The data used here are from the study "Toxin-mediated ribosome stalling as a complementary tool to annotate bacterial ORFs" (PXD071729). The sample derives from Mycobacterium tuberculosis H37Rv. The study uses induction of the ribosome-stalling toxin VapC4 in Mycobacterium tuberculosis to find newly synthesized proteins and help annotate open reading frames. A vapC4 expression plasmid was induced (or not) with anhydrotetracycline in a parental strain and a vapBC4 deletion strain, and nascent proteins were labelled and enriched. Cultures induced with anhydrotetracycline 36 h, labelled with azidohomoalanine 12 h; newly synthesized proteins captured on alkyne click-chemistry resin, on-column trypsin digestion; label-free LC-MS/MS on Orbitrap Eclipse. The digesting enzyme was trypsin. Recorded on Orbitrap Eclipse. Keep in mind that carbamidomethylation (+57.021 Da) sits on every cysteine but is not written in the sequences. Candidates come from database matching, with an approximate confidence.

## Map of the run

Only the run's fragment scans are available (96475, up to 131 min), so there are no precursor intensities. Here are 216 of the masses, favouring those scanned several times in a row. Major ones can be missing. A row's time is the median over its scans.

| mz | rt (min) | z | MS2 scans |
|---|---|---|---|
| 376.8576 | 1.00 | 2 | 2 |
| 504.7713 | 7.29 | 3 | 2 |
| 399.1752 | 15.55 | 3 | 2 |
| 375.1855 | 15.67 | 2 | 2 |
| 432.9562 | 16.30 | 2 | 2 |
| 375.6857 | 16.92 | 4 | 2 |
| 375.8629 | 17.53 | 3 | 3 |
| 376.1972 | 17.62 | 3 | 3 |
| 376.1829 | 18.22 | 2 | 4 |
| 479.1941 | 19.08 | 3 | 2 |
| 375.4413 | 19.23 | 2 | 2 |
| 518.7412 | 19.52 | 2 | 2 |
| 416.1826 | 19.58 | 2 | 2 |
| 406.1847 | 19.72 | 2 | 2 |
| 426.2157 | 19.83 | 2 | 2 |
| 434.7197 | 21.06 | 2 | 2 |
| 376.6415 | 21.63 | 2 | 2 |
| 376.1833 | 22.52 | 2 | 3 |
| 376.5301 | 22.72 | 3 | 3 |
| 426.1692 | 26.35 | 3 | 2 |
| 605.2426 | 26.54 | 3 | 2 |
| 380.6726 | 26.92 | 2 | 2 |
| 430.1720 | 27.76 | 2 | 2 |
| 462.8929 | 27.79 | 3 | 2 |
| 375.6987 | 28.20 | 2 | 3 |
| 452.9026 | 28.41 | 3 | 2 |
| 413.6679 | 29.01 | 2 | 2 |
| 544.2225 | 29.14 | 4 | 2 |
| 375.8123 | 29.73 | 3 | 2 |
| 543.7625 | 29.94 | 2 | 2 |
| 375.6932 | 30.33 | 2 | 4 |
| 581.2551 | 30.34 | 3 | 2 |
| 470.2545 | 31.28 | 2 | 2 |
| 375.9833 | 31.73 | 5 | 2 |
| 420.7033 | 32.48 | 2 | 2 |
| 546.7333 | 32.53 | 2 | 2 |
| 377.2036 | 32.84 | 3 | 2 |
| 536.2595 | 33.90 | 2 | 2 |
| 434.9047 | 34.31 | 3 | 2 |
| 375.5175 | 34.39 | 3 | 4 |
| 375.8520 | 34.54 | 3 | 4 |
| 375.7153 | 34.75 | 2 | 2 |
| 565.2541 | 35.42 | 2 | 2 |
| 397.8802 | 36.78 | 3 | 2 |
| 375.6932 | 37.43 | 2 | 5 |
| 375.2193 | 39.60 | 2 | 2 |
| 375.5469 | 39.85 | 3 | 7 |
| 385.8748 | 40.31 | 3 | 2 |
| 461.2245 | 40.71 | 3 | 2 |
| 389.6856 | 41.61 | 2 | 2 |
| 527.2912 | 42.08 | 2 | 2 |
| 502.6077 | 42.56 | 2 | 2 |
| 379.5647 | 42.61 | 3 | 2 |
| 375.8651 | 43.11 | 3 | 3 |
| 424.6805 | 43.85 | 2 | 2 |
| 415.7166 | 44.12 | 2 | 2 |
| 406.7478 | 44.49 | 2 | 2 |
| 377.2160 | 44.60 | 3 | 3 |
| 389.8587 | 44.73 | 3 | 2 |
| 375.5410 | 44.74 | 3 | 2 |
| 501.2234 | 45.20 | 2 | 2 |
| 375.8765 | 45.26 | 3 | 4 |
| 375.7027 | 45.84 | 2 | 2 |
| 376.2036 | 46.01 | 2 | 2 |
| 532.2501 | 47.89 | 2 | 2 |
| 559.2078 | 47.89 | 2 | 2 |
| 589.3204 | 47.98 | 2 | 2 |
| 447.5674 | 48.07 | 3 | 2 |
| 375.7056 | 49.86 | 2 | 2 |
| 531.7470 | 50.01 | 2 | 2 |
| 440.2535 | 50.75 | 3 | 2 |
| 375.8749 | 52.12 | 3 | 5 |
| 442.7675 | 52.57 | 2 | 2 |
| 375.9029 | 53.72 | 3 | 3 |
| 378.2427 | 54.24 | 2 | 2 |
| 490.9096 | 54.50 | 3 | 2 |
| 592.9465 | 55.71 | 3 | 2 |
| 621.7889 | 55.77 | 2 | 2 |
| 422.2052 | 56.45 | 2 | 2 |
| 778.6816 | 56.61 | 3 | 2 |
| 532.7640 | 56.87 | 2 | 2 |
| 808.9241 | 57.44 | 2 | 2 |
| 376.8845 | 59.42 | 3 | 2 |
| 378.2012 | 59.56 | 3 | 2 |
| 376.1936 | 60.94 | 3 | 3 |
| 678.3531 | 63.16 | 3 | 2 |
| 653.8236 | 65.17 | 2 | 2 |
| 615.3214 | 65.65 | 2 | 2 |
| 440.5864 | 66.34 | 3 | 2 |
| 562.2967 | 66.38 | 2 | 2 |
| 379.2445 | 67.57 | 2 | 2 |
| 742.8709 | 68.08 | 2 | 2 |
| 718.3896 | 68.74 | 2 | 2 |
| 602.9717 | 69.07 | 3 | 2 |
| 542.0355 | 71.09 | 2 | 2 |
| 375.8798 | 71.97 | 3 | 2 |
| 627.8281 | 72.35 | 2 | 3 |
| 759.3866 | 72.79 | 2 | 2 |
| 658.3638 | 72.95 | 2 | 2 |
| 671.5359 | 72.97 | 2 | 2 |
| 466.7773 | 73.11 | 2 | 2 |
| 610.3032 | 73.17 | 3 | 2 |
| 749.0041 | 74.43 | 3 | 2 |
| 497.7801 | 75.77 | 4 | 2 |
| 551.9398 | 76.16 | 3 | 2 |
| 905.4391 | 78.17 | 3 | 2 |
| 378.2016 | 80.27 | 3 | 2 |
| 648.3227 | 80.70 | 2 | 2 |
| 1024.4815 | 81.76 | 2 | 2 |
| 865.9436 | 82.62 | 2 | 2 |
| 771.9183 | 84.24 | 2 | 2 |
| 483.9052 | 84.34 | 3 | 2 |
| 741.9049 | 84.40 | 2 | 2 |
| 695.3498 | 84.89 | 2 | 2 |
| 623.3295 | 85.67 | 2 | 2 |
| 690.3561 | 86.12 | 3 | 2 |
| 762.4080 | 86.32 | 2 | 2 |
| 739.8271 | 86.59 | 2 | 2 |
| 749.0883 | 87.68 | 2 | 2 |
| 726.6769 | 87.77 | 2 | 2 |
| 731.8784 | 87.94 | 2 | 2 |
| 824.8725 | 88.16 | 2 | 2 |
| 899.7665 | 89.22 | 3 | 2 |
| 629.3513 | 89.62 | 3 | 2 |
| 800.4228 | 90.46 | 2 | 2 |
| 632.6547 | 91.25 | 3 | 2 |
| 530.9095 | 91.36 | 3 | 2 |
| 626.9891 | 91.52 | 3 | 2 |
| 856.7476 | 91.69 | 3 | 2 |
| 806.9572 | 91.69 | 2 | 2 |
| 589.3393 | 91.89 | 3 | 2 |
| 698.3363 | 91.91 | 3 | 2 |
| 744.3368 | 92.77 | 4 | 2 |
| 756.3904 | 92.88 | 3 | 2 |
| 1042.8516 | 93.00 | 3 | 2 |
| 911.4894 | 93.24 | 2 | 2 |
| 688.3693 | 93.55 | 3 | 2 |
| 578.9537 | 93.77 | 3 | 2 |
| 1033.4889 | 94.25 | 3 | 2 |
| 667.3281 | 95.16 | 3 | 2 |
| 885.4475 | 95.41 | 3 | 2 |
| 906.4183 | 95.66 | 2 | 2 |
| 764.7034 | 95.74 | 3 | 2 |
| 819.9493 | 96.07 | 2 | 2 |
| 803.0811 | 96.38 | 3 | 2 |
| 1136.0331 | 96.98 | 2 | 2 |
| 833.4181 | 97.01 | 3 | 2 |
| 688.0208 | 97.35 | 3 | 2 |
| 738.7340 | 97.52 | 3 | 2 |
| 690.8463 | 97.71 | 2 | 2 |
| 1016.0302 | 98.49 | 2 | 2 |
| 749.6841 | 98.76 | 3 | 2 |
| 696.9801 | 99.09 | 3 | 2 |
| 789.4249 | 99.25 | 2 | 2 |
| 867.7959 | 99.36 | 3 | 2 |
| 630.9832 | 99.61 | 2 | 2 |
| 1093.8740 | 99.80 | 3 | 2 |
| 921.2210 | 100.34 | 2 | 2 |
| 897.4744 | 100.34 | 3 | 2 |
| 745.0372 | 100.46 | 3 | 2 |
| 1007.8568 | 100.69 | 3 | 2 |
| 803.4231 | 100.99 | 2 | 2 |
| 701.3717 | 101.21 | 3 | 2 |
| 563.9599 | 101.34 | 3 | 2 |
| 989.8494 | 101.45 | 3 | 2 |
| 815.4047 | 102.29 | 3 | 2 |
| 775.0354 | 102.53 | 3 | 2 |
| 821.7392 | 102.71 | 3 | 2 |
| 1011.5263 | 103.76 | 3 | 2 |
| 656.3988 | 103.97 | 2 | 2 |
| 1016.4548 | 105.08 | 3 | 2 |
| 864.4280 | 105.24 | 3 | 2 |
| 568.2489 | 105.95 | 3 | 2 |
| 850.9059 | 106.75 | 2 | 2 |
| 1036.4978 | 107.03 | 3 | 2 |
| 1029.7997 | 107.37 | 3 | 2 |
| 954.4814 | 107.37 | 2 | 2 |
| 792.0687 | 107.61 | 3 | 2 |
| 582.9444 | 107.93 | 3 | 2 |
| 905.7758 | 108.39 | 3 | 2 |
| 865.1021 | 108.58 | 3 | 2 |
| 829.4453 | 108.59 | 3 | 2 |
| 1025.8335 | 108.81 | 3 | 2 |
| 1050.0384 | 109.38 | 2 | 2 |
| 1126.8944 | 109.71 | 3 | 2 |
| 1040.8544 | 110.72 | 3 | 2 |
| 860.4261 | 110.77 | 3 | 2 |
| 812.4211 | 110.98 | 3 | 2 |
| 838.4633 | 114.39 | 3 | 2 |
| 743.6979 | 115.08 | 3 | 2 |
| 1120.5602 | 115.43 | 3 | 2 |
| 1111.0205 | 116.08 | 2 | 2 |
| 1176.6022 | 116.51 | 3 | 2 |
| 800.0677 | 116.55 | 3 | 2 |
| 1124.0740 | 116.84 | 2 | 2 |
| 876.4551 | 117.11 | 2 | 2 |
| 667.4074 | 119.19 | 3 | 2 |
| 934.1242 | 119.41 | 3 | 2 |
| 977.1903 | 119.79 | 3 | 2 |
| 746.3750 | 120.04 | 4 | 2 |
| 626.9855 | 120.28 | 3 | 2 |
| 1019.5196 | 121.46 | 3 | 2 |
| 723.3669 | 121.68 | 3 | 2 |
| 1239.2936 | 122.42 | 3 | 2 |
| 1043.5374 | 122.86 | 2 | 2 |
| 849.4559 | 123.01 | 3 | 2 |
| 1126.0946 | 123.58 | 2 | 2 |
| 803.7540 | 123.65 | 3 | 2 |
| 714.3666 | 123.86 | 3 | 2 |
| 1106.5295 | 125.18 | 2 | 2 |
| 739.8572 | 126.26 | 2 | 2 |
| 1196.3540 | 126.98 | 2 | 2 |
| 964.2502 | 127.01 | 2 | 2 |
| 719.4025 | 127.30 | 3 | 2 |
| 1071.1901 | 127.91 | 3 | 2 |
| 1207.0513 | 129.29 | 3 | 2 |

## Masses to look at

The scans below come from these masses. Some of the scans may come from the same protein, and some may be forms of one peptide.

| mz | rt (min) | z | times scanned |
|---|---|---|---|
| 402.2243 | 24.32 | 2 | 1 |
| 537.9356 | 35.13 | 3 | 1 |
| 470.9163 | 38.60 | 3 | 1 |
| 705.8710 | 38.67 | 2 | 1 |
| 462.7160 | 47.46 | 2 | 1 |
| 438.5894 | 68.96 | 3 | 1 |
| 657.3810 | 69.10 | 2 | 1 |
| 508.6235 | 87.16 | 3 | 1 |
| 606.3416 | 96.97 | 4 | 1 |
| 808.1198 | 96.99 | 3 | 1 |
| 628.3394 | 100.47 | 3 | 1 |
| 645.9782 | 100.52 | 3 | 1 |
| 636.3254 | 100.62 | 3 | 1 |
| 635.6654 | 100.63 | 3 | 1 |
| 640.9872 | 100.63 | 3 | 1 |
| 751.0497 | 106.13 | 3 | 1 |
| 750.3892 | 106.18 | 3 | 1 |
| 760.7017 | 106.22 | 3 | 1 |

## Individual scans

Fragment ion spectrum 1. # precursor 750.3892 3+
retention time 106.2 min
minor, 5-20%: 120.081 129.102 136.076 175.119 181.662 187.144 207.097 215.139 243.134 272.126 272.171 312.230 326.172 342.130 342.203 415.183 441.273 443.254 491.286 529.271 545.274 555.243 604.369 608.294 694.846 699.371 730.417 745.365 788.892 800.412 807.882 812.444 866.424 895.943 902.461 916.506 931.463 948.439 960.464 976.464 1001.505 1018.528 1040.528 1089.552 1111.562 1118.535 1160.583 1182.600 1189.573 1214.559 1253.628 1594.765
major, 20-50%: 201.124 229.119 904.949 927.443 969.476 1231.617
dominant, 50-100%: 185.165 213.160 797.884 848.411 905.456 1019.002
Best candidate: LVVELTPDEAAALGDELKGVTS, carrying a sodium ion in place of a proton (+21.982 Da) at an undetermined site
Confidence: 90%
Identified fragments: a2 = 185.165, int(LT-CO) = 187.144, int(VT) = 201.124, y2 = 207.097, b2 = 213.160, int(LT) = 215.139, int(VE) = 229.119, int(EL) = 243.134, int(EAA) = 272.126, b3 = 312.230, int(PDE) = 342.130, int(VEL) = 342.203, b4 = 441.273, int(VELT) = 443.254, y5 = 491.286, int(PDEAAA) = 555.243, y6 = 604.369, y16++ = 797.884, y17++ = 848.411, y18-H2O++ = 895.943, y18++ = 904.949, y9 = 927.443, y19-H2O++ = 960.464, y19++ = 969.476, y20++ = 1019.002, y10 = 1040.528, y11 = 1111.562, y12 = 1182.600, y13 = 1253.628, y16 = 1594.765

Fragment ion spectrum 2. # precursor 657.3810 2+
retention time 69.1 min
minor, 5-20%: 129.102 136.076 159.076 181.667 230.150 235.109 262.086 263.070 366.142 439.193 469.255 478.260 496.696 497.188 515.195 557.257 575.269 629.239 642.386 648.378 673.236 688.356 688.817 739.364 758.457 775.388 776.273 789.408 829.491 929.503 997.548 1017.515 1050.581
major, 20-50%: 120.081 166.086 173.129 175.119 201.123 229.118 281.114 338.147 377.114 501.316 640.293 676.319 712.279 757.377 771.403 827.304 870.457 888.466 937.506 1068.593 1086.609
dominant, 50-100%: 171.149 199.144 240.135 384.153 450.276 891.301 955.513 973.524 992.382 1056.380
Best candidate: SLVDTSGLRPLR
Confidence: 90%
Identified fragments: a2 = 173.129, y1 = 175.119, b2 = 201.123, y8++ = 450.276, precursor-H2O++ = 648.378, b9 = 929.503, y9-NH3 = 997.548

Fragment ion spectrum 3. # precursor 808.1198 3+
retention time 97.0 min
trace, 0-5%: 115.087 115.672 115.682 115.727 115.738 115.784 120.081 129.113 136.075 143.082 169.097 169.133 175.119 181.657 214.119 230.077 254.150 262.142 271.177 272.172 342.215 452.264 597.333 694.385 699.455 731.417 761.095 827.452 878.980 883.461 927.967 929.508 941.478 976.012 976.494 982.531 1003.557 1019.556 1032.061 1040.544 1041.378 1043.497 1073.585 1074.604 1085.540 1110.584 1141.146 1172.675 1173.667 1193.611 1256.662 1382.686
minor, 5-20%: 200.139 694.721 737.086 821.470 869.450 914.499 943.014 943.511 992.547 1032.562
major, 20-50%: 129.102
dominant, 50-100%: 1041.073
Best candidate: AAAKPVGADTGLTAIRDDLIAGVAR
Confidence: 90%
Identified fragments: a2 = 115.087, imm R = 129.113, b2 = 143.082, y1 = 175.119, int(AK) = 200.139, b3 = 214.119, int(PVG) = 254.150, int(AAK) = 271.177, b4 = 342.215, y7 = 699.455, y22+++ = 737.086, y16++ = 821.470, y17++ = 878.980, y18++ = 914.499, y9 = 929.508, y19++ = 943.014, y19++ iso1 = 943.511, y20++ = 992.547, y21-H2O++ = 1032.061, y21-NH3++ = 1032.562, y21++ = 1041.073

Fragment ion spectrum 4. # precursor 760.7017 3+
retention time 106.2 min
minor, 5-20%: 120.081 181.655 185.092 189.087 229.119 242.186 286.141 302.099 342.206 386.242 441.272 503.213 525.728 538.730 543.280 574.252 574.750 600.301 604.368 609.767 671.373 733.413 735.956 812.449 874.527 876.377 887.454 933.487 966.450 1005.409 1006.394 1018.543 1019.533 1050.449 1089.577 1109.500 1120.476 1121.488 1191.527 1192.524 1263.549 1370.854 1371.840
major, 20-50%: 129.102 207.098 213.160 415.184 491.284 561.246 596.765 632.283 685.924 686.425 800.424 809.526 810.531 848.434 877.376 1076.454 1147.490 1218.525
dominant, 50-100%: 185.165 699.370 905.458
Relative to scan 1, this peptide measures about 30.94 Da heavier. Recurring here: that scan's b2, b4, y2, y5 and y6.
Best candidate: LVVELTPDEAAALGDELKGVTS + an iron(III) ion in place of three protons (+52.911 Da) (site open)
Confidence: 90%
Identified fragments: a2 = 185.165, y2-H2O = 189.087, y2 = 207.098, b2 = 213.160, int(LGD) = 286.141, int(GDE) = 302.099, int(VEL) = 342.206, int(KGVT) = 386.242, int(LGDE) = 415.184, b4 = 441.272, y5 = 491.284, y6 = 604.368, y7 = 733.413, y8 = 848.434, y9-H2O = 887.454, y9 = 905.458, y10 = 1018.543, y11 = 1089.577, b10 = 1120.476, b10 iso1 = 1121.488

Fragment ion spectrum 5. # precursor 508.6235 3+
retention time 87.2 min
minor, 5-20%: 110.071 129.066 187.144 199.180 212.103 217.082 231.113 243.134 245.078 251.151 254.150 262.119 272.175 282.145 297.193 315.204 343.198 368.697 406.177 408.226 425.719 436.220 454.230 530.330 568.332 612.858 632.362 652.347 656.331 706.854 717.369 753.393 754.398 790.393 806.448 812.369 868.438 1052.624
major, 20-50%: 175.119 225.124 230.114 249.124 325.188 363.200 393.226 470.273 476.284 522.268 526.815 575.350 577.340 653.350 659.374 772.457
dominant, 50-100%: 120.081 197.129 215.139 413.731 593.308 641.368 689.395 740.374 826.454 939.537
Best candidate: EIGATIIHNVITSR
Confidence: 99%
Identified fragments: imm H = 110.071, int(GA) = 129.066, y1 = 175.119, int(GAT-H2O) = 212.103, a2 = 215.139, b2-H2O = 225.124, int(GAT) = 230.114, b2 = 243.134, int(IH) = 251.151, b3-H2O = 282.145, int(IGAT) = 343.198, y3 = 363.200, y7++ = 413.731, b5-H2O = 454.230, y8++ = 470.273, y4 = 476.284, y9++ = 526.815, y10-H2O++ = 568.332, y5 = 575.350, y10++ = 577.340, y11++ = 612.858, y12-H2O++ = 632.362, y12++ = 641.368, y6 = 689.395, y7 = 826.454, y8 = 939.537, y9 = 1052.624
Another precursor seems to contribute: EFFAEFAR [z=2] - y3 = 393.226, y4 = 522.268, y5 = 593.308, y6 = 740.374

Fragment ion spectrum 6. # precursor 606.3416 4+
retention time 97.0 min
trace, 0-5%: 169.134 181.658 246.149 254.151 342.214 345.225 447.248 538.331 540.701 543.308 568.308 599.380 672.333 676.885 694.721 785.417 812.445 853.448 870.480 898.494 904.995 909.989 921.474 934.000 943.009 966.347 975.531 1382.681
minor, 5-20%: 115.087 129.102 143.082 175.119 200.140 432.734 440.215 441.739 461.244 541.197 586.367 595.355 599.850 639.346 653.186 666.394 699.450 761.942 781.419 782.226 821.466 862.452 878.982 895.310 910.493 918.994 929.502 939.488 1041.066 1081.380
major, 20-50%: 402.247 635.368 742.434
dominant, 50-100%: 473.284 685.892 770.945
Same neutral mass as scan 3, in a different charge state and at about the same time. The peaks in common include scan 3's b4, y1, y7, y9, y16++, y17++, y19++ and y21++.
Best candidate: AAAKPVGADTGLTAIRDDLIAGVAR
Confidence: 99%
Identified fragments: a2 = 115.087, b2 = 143.082, y1 = 175.119, int(AK) = 200.140, int(PVG) = 254.151, b4 = 342.214, y3 = 345.225, y4 = 402.247, b10-H2O++ = 432.734, int(PVGAD) = 440.215, b10++ = 441.739, b11-H2O++ = 461.244, y5 = 473.284, b6 = 538.331, y10++ = 543.308, b13-H2O++ = 568.308, y6 = 586.367, b7 = 595.355, y11++ = 599.850, y12++ = 635.368, b8 = 666.394, y13-H2O++ = 676.885, y13++ = 685.892, y7 = 699.450, y14++ = 742.434, y15-H2O++ = 761.942, y15++ = 770.945, b9 = 781.419, y16++ = 821.466, b18-H2O++ = 853.448, b18++ = 862.452, y17++ = 878.982, b19-H2O++ = 909.989, b19-H2O++ iso1 = 910.493, b19++ = 918.994, b11-H2O = 921.474, y9 = 929.502, y19-H2O++ = 934.000, b11 = 939.488, y19++ = 943.009, b20++ = 975.531, y21++ = 1041.066

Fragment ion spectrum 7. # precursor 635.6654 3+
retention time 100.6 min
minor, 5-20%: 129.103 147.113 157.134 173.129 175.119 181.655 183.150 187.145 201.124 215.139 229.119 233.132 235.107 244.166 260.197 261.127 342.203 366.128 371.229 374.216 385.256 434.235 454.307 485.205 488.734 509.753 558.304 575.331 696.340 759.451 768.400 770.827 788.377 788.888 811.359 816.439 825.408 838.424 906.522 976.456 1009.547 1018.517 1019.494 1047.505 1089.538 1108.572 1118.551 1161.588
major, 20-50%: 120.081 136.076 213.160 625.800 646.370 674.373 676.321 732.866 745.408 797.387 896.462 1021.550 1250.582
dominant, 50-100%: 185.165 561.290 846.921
Against scan 1, the neutral mass is about 344.17 Da lighter. Recurring here: scan 1's b2. Shifted by that mass, divided by the ion's charge: that scan's y5 to 147.113 (y1 here), y6 to 260.197 (y2 here), y16 to 1250.582 (y12 here), y16++ to 625.800 (y12++ here), y17++ to 676.321 (y13++ here).
Best candidate: LVVELTPDEAAALGDELK with a sodium ion in place of a proton (+21.982 Da); the site is not settled
Confidence: 90%
Identified fragments: y1-H2O = 129.103, y1 = 147.113, a2 = 185.165, int(LT-CO) = 187.145, int(VE-CO) = 201.124, b2 = 213.160, int(LT) = 215.139, int(VE) = 229.119, y2 = 260.197, int(VEL) = 342.203, y3-H2O = 371.229, y5 = 561.290, y12++ = 625.800, y6 = 674.373, y13++ = 676.321, y14++ = 732.866, y7 = 745.408, y15-H2O++ = 788.377, y15++ = 797.387, y8 = 816.439, y16++ = 846.921, y17++ = 896.462, b9 = 1018.517, b10 = 1089.538, y12 = 1250.582

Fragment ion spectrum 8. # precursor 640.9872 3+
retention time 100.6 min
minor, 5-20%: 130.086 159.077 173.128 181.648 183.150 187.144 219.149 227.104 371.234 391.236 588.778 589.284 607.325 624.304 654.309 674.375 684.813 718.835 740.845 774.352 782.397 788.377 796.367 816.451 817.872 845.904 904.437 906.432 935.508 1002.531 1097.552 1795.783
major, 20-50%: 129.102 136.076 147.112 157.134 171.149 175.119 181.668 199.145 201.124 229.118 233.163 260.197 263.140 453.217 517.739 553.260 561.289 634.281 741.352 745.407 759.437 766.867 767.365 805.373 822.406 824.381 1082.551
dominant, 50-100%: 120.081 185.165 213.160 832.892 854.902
Against scan 7, this peptide measures about 15.97 Da heavier. The peaks in common include scan 7's b2, y1, y2, y5, y6, y7 and y8. Shifted by that mass, divided by the ion's charge: scan 7's y14++ to 740.845, y15++ to 805.373, y16++ to 854.902, y17++ to 904.437.
Best candidate: LVVELTPDEAAALGDELK and a calcium ion in place of two protons (+37.947 Da), position not fixed by the fragments
Confidence: 90%
Identified fragments: y1-H2O = 129.102, y1-NH3 = 130.086, y1 = 147.112, a2 = 185.165, b2 = 213.160, y2 = 260.197, y3-H2O = 371.234, y5 = 561.289, y6 = 674.375, y14++ = 740.845, y14++ iso1 = 741.352, y7 = 745.407, y15-H2O++ = 796.367, y15++ = 805.373, y8 = 816.451, y16-H2O++ = 845.904, y16++ = 854.902, y17++ = 904.437

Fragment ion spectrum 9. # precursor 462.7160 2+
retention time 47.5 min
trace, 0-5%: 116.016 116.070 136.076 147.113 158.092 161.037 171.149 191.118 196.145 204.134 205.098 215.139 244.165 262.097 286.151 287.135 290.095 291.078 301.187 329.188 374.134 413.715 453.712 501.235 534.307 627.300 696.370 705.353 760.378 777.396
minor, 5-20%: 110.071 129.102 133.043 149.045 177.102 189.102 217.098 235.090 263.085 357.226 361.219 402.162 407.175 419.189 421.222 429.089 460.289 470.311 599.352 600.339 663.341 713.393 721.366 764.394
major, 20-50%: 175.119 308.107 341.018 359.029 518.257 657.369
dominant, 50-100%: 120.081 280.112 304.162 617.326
Best candidate: CFVVDER
Confidence: 99%
Identified fragments: imm F = 120.081, a1 = 133.043, y1-NH3 = 158.092, y1 = 175.119, a2 = 280.112, y2-H2O = 286.151, y2-NH3 = 287.135, b2-H2O = 290.095, y2 = 304.162, b2 = 308.107, y3-NH3 = 402.162, b3 = 407.175, y3 = 419.189, precursor-H2O++ = 453.712, y4-NH3 = 501.235, y4 = 518.257, y5 = 617.326, y6 = 764.394

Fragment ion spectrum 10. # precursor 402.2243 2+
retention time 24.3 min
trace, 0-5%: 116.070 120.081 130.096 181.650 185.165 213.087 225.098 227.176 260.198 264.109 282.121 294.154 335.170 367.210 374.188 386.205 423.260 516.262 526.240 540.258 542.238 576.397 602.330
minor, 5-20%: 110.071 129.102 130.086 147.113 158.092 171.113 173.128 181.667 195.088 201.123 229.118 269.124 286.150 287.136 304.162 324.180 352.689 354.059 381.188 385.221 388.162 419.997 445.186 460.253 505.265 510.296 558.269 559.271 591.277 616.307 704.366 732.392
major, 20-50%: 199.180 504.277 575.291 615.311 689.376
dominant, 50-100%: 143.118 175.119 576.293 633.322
Best candidate: VGHSYIK
Confidence: 90%
Identified fragments: imm H = 110.071, a2 = 129.102, y1-NH3 = 130.086, y1 = 147.113, y2 = 260.198, b3 = 294.154, y5++ = 324.180, y6++ = 352.689, b4 = 381.188, y3 = 423.260, y4 = 510.296, b5-H2O = 526.240, y6 = 704.366

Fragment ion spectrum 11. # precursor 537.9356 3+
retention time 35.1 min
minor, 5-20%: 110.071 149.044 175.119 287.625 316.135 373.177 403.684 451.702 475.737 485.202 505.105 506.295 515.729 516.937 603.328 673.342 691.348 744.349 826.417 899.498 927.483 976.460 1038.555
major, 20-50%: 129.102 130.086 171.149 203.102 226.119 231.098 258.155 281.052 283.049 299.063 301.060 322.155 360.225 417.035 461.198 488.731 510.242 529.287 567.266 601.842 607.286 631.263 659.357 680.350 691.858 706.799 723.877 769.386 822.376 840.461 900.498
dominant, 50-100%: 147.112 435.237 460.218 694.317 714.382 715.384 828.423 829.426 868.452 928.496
Best candidate: TEDARPVVIGHDM(ox)R
Confidence: 99%
Identified fragments: imm H = 110.071, y1 = 175.119, a2 = 203.102, b2 = 231.098, y2-CH4SO = 258.155, y4++ = 287.625, y5++ = 316.135, y2 = 322.155, y4-CH4SO = 510.242, y5-CH4SO = 567.266, y5 = 631.263, y12-CH4SO++ = 659.357, y6-CH4SO = 680.350, y12++ = 691.348, y6 = 744.349, b7 = 769.386, a8 = 840.461, b8 = 868.452, b10 = 1038.555
Another precursor seems to contribute: VGPQSGDPYR [z=2] - y3 = 435.237, y5 = 607.286, y6 = 694.317, y7 = 822.376

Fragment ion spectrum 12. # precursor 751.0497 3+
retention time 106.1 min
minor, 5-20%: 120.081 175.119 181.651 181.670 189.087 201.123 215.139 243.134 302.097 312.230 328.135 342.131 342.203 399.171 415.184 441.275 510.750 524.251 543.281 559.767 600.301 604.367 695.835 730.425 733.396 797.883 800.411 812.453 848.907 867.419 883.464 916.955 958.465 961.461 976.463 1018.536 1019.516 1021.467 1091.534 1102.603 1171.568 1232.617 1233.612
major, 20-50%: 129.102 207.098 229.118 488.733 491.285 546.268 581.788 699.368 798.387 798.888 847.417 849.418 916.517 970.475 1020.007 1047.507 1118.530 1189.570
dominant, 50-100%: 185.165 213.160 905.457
Best candidate: LVVELTPDEAAALGDELKGVTS plus an aluminium ion in place of three protons (+23.958 Da), site not determined
Confidence: 40%
Other contenders: something unlisted, 60%
Identified fragments: a2 = 185.165, y2-H2O = 189.087, y2 = 207.098, b2 = 213.160, b3 = 312.230, int(VEL) = 342.203, int(LGDE) = 415.184, b4 = 441.275, y5 = 491.285, y6 = 604.367, y7 = 733.396, y16++ = 798.888, y9 = 905.457, y19-H2O++ = 961.461, y19++ = 970.475, y10 = 1018.536, y20++ = 1020.007, b10 = 1091.534, b12 = 1233.612

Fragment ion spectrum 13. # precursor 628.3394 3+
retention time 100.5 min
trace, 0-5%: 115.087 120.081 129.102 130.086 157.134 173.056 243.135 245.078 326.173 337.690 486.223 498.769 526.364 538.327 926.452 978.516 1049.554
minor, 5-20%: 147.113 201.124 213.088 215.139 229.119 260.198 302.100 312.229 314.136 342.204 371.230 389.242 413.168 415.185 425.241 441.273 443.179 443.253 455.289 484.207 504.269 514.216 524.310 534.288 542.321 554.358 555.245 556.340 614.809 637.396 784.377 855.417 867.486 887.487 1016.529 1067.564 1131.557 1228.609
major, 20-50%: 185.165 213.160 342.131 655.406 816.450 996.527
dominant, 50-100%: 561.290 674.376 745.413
Relative to scan 7, the neutral mass is about 21.98 Da lighter. The peaks in common include scan 7's b2, y1, y2, y5, y6, y7 and y8. Moved by the same mass, divided by the ion's charge: scan 7's b9 to 996.527, b10 to 1067.564, y12 to 1228.609, y12++ to 614.809.
Best candidate: LVVELTPDEAAALGDELK
Confidence: 99%
Identified fragments: y1-H2O = 129.102, y1-NH3 = 130.086, y1 = 147.113, int(GD) = 173.056, a2 = 185.165, int(VE-CO) = 201.124, int(PD) = 213.088, b2 = 213.160, int(LT) = 215.139, int(VE) = 229.119, int(EL) = 243.135, int(DE) = 245.078, y2 = 260.198, int(GDE) = 302.100, b3 = 312.229, int(TPD) = 314.136, y6++ = 337.690, int(PDE) = 342.131, int(VEL) = 342.204, y3-H2O = 371.230, y3 = 389.242, int(PDEA) = 413.168, int(LGDE) = 415.185, b4 = 441.273, int(TPDE) = 443.179, int(VELT) = 443.253, int(PDEAA) = 484.207, y4 = 504.269, a5 = 526.364, b5 = 554.358, int(PDEAAA) = 555.245, y5 = 561.290, y12++ = 614.809, b6-H2O = 637.396, b6 = 655.406, y6 = 674.376, y7 = 745.413, y8 = 816.450, b8 = 867.486, y9 = 887.487, b9-H2O = 978.516, b9 = 996.527, y10 = 1016.529, b10-H2O = 1049.554, b10 = 1067.564, y11 = 1131.557, y12 = 1228.609

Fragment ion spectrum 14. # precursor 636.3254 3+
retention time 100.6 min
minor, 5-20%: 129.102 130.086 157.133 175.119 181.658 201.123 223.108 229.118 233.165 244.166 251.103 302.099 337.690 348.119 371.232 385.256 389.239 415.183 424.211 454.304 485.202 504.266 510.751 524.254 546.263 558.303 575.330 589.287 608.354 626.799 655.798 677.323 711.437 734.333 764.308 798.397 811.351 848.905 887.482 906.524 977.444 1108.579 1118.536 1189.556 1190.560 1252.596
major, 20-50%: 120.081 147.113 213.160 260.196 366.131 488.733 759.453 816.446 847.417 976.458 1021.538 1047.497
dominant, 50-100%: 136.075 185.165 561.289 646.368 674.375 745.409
Compared with scan 13, this peptide measures about 23.96 Da heavier. Shared peaks include that scan's y3, y4, y5, y6, y6++, y7, y8 and y9.
Best candidate: LVVELTPDEAAALGDELK and an aluminium ion in place of three protons (+23.958 Da), position not fixed by the fragments
Confidence: 90%
Identified fragments: y1-H2O = 129.102, y1-NH3 = 130.086, y1 = 147.113, a2 = 185.165, b2 = 213.160, y2 = 260.196, int(GDE) = 302.099, y6++ = 337.690, y3-H2O = 371.232, y3 = 389.239, int(LGDE) = 415.183, y4 = 504.266, y5 = 561.289, y6 = 674.375, y7 = 745.409, y8 = 816.446, y9 = 887.482

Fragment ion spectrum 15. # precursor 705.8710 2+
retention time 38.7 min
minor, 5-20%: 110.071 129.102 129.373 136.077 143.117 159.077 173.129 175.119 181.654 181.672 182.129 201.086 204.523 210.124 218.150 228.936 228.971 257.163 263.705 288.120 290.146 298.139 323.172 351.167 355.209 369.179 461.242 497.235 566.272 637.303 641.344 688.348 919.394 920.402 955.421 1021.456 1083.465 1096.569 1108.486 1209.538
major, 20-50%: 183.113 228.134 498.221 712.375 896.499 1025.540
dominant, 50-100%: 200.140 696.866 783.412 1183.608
Best candidate: QVSAEIAAQSAHAK
Confidence: 99%
Identified fragments: imm H = 110.071, y1-H2O = 129.102, int(SA) = 159.077, a2 = 200.140, int(AE) = 201.086, b2-H2O = 210.124, y2 = 218.150, b2 = 228.134, int(SAE) = 288.120, b3-NH3 = 298.139, y3 = 355.209, b4-NH3 = 369.179, b5-H2O = 497.235, b5-NH3 = 498.221, precursor-H2O++ = 696.866, y7 = 712.375, y8 = 783.412, y9 = 896.499, y10 = 1025.540, y11 = 1096.569, y12 = 1183.608

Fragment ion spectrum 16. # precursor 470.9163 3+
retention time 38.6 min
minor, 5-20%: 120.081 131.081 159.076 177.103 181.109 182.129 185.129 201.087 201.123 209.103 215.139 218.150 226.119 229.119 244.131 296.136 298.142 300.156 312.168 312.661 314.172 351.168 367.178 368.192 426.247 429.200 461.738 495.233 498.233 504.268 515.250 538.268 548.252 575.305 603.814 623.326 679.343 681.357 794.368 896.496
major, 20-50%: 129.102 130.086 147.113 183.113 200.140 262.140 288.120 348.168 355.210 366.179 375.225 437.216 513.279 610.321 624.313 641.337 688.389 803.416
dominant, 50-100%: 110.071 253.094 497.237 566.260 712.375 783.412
The same neutral mass as scan 15, at another charge and at about the same time. Recurring here: scan 15's y2, y3, y7, y8 and y9.
Best candidate: QVSAEIAAQSAHAK
Confidence: 99%
Identified fragments: imm H = 110.071, y1-H2O = 129.102, y1-NH3 = 130.086, int(SA-CO) = 131.081, y1 = 147.113, int(SA) = 159.076, int(AH-CO) = 181.109, int(IA) = 185.129, a2 = 200.140, int(AE) = 201.087, y2-NH3 = 201.123, int(AH) = 209.103, y2 = 218.150, int(SAE) = 288.120, int(SAH) = 296.136, b3-NH3 = 298.142, y6-H2O++ = 312.168, y6-NH3++ = 312.661, int(AEI) = 314.172, y3 = 355.210, b4-H2O = 368.192, y4 = 426.247, b5-H2O = 497.237, y10-H2O++ = 504.268, y5 = 513.279, b5 = 515.250, b6-H2O = 610.321, y6-H2O = 623.326, y6-NH3 = 624.313, y6 = 641.337, b7-H2O = 681.357, y7 = 712.375, y8 = 783.412, y9 = 896.496
Another precursor seems to contribute: HDLAELDK [z=2] - b2 = 253.094, y2 = 262.140, b3 = 366.179, y3 = 375.225, b4 = 437.216, b5 = 566.260, y5 = 575.305, b6 = 679.343, y6 = 688.389, b7 = 794.368, y7 = 803.416

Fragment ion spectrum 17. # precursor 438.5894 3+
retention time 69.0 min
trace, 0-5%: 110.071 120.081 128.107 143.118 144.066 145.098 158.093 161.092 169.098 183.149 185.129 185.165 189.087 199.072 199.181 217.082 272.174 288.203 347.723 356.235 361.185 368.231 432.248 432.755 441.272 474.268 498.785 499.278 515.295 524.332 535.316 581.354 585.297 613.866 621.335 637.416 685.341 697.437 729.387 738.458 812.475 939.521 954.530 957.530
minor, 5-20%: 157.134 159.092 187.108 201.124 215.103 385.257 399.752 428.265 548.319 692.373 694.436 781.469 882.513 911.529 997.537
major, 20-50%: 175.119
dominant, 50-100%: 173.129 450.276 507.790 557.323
Same neutral mass as scan 2, at another charge and at about the same time. Shared peaks include that scan's b2, y1 and y8++.
Best candidate: SLVDTSGLRPLR
Confidence: 99%
Identified fragments: y1-NH3 = 158.093, int(TS-CO) = 161.092, a2 = 173.129, y1 = 175.119, int(VD-CO) = 187.108, int(TS) = 189.087, int(DT-H2O) = 199.072, b2 = 201.124, int(VD) = 215.103, int(DT) = 217.082, y2 = 288.203, y6-NH3++ = 347.723, y6++ = 356.235, y3-NH3 = 368.231, y3 = 385.257, y7++ = 399.752, y8-H2O++ = 441.272, y8++ = 450.276, y9-H2O++ = 498.785, y9-NH3++ = 499.278, y9++ = 507.790, y4-NH3 = 524.332, y10-H2O++ = 548.319, y10++ = 557.323, y11++ = 613.866, y5-NH3 = 637.416, y6-NH3 = 694.436, y7-NH3 = 781.469, y8-NH3 = 882.513, y9-NH3 = 997.537
Another precursor seems to contribute: ALAFIEGR [z=2] - b2 = 185.129, y3 = 361.185, y4 = 474.268, y5 = 621.335, y6 = 692.373

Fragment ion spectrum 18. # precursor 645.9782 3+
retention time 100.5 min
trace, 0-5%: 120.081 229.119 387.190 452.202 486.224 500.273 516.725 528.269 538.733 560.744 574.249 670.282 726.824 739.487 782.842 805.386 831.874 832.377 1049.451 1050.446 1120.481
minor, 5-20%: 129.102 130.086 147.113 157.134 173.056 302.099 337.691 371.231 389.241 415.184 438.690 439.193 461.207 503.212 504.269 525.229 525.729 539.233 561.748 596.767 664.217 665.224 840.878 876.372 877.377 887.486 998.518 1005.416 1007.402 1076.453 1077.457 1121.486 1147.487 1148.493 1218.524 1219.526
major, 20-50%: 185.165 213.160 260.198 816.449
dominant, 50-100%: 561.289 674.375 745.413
Relative to scan 13, the neutral mass is about 52.92 Da heavier. Shared peaks include that scan's y3, y4, y5, y6, y6++, y7, y8 and y9. Moved by the same mass: scan 13's b10 to 1120.481.
Best candidate: LVVELTPDEAAALGDELK, carrying an iron(III) ion in place of three protons (+52.911 Da) at an undetermined site
Confidence: 90%
Identified fragments: y1-H2O = 129.102, y1-NH3 = 130.086, y1 = 147.113, int(GD) = 173.056, a2 = 185.165, b2 = 213.160, int(VE) = 229.119, y2 = 260.198, int(GDE) = 302.099, y6++ = 337.691, y3-H2O = 371.231, y3 = 389.241, int(LGDE) = 415.184, y4 = 504.269, y5 = 561.289, y6 = 674.375, y7 = 745.413, y8 = 816.449, y9 = 887.486, y10-H2O = 998.518, b10 = 1120.481

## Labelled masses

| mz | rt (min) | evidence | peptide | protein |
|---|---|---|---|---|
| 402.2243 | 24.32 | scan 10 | VGHSYIK | pmmA |
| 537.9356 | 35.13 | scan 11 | TEDARPVVIGHDM(ox)R | pmmA |
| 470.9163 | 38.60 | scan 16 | QVSAEIAAQSAHAK | pmmA |
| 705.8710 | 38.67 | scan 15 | QVSAEIAAQSAHAK | pmmA |
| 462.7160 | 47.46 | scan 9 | CFVVDER | pmmA |
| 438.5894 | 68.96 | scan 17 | SLVDTSGLRPLR | pmmA |
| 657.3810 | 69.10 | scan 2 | SLVDTSGLRPLR | pmmA |
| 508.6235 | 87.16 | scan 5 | EIGATIIHNVITSR | pmmA |
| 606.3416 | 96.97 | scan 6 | AAAKPVGADTGLTAIRDDLIAGVAR | pmmA |
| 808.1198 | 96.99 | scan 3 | AAAKPVGADTGLTAIRDDLIAGVAR | pmmA |
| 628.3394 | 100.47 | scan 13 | LVVELTPDEAAALGDELK | Conserved protein (O05312) |
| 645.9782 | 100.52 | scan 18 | LVVELTPDEAAALGDELK with an iron(III) ion in place of three protons (+52.911 Da); the site is not settled | Conserved protein (O05312) |
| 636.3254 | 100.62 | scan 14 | LVVELTPDEAAALGDELK and an aluminium ion in place of three protons (+23.958 Da), position not fixed by the fragments | Conserved protein (O05312) |
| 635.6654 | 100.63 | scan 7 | LVVELTPDEAAALGDELK with a sodium ion in place of a proton (+21.982 Da); the site is not settled | Conserved protein (O05312) |
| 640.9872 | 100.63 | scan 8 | LVVELTPDEAAALGDELK with a calcium ion in place of two protons (+37.947 Da) (unlocalised) | Conserved protein (O05312) |
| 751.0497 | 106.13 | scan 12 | LVVELTPDEAAALGDELKGVTS + an aluminium ion in place of three protons (+23.958 Da) (site open) (only a guess) | Conserved protein (O05312), if the peptide is right |
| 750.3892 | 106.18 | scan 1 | LVVELTPDEAAALGDELKGVTS and a sodium ion in place of a proton (+21.982 Da), position not fixed by the fragments | Conserved protein (O05312) |
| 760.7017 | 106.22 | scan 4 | LVVELTPDEAAALGDELKGVTS with an iron(III) ion in place of three protons (+52.911 Da); the site is not settled | Conserved protein (O05312) |

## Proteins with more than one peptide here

- Scans 1, 4, 7, 8, 13, 14 and 18: 2 peptides of Conserved protein (Rv1211, O05312). These scans cover residues 54-75 of its 75 residues. Scan 12 may belong here too.
- Scans 2, 3, 5, 6, 9, 10, 11, 15, 16 and 17: 7 peptides of Probable phosphomannomutase PmmA (PMM) (Phosphomannose mutase) (pmmA, O86374). These scans cover residues 43-56, 119-143, 166-177, 252-258, 279-292, 310-316 and 449-462 of its 465 residues.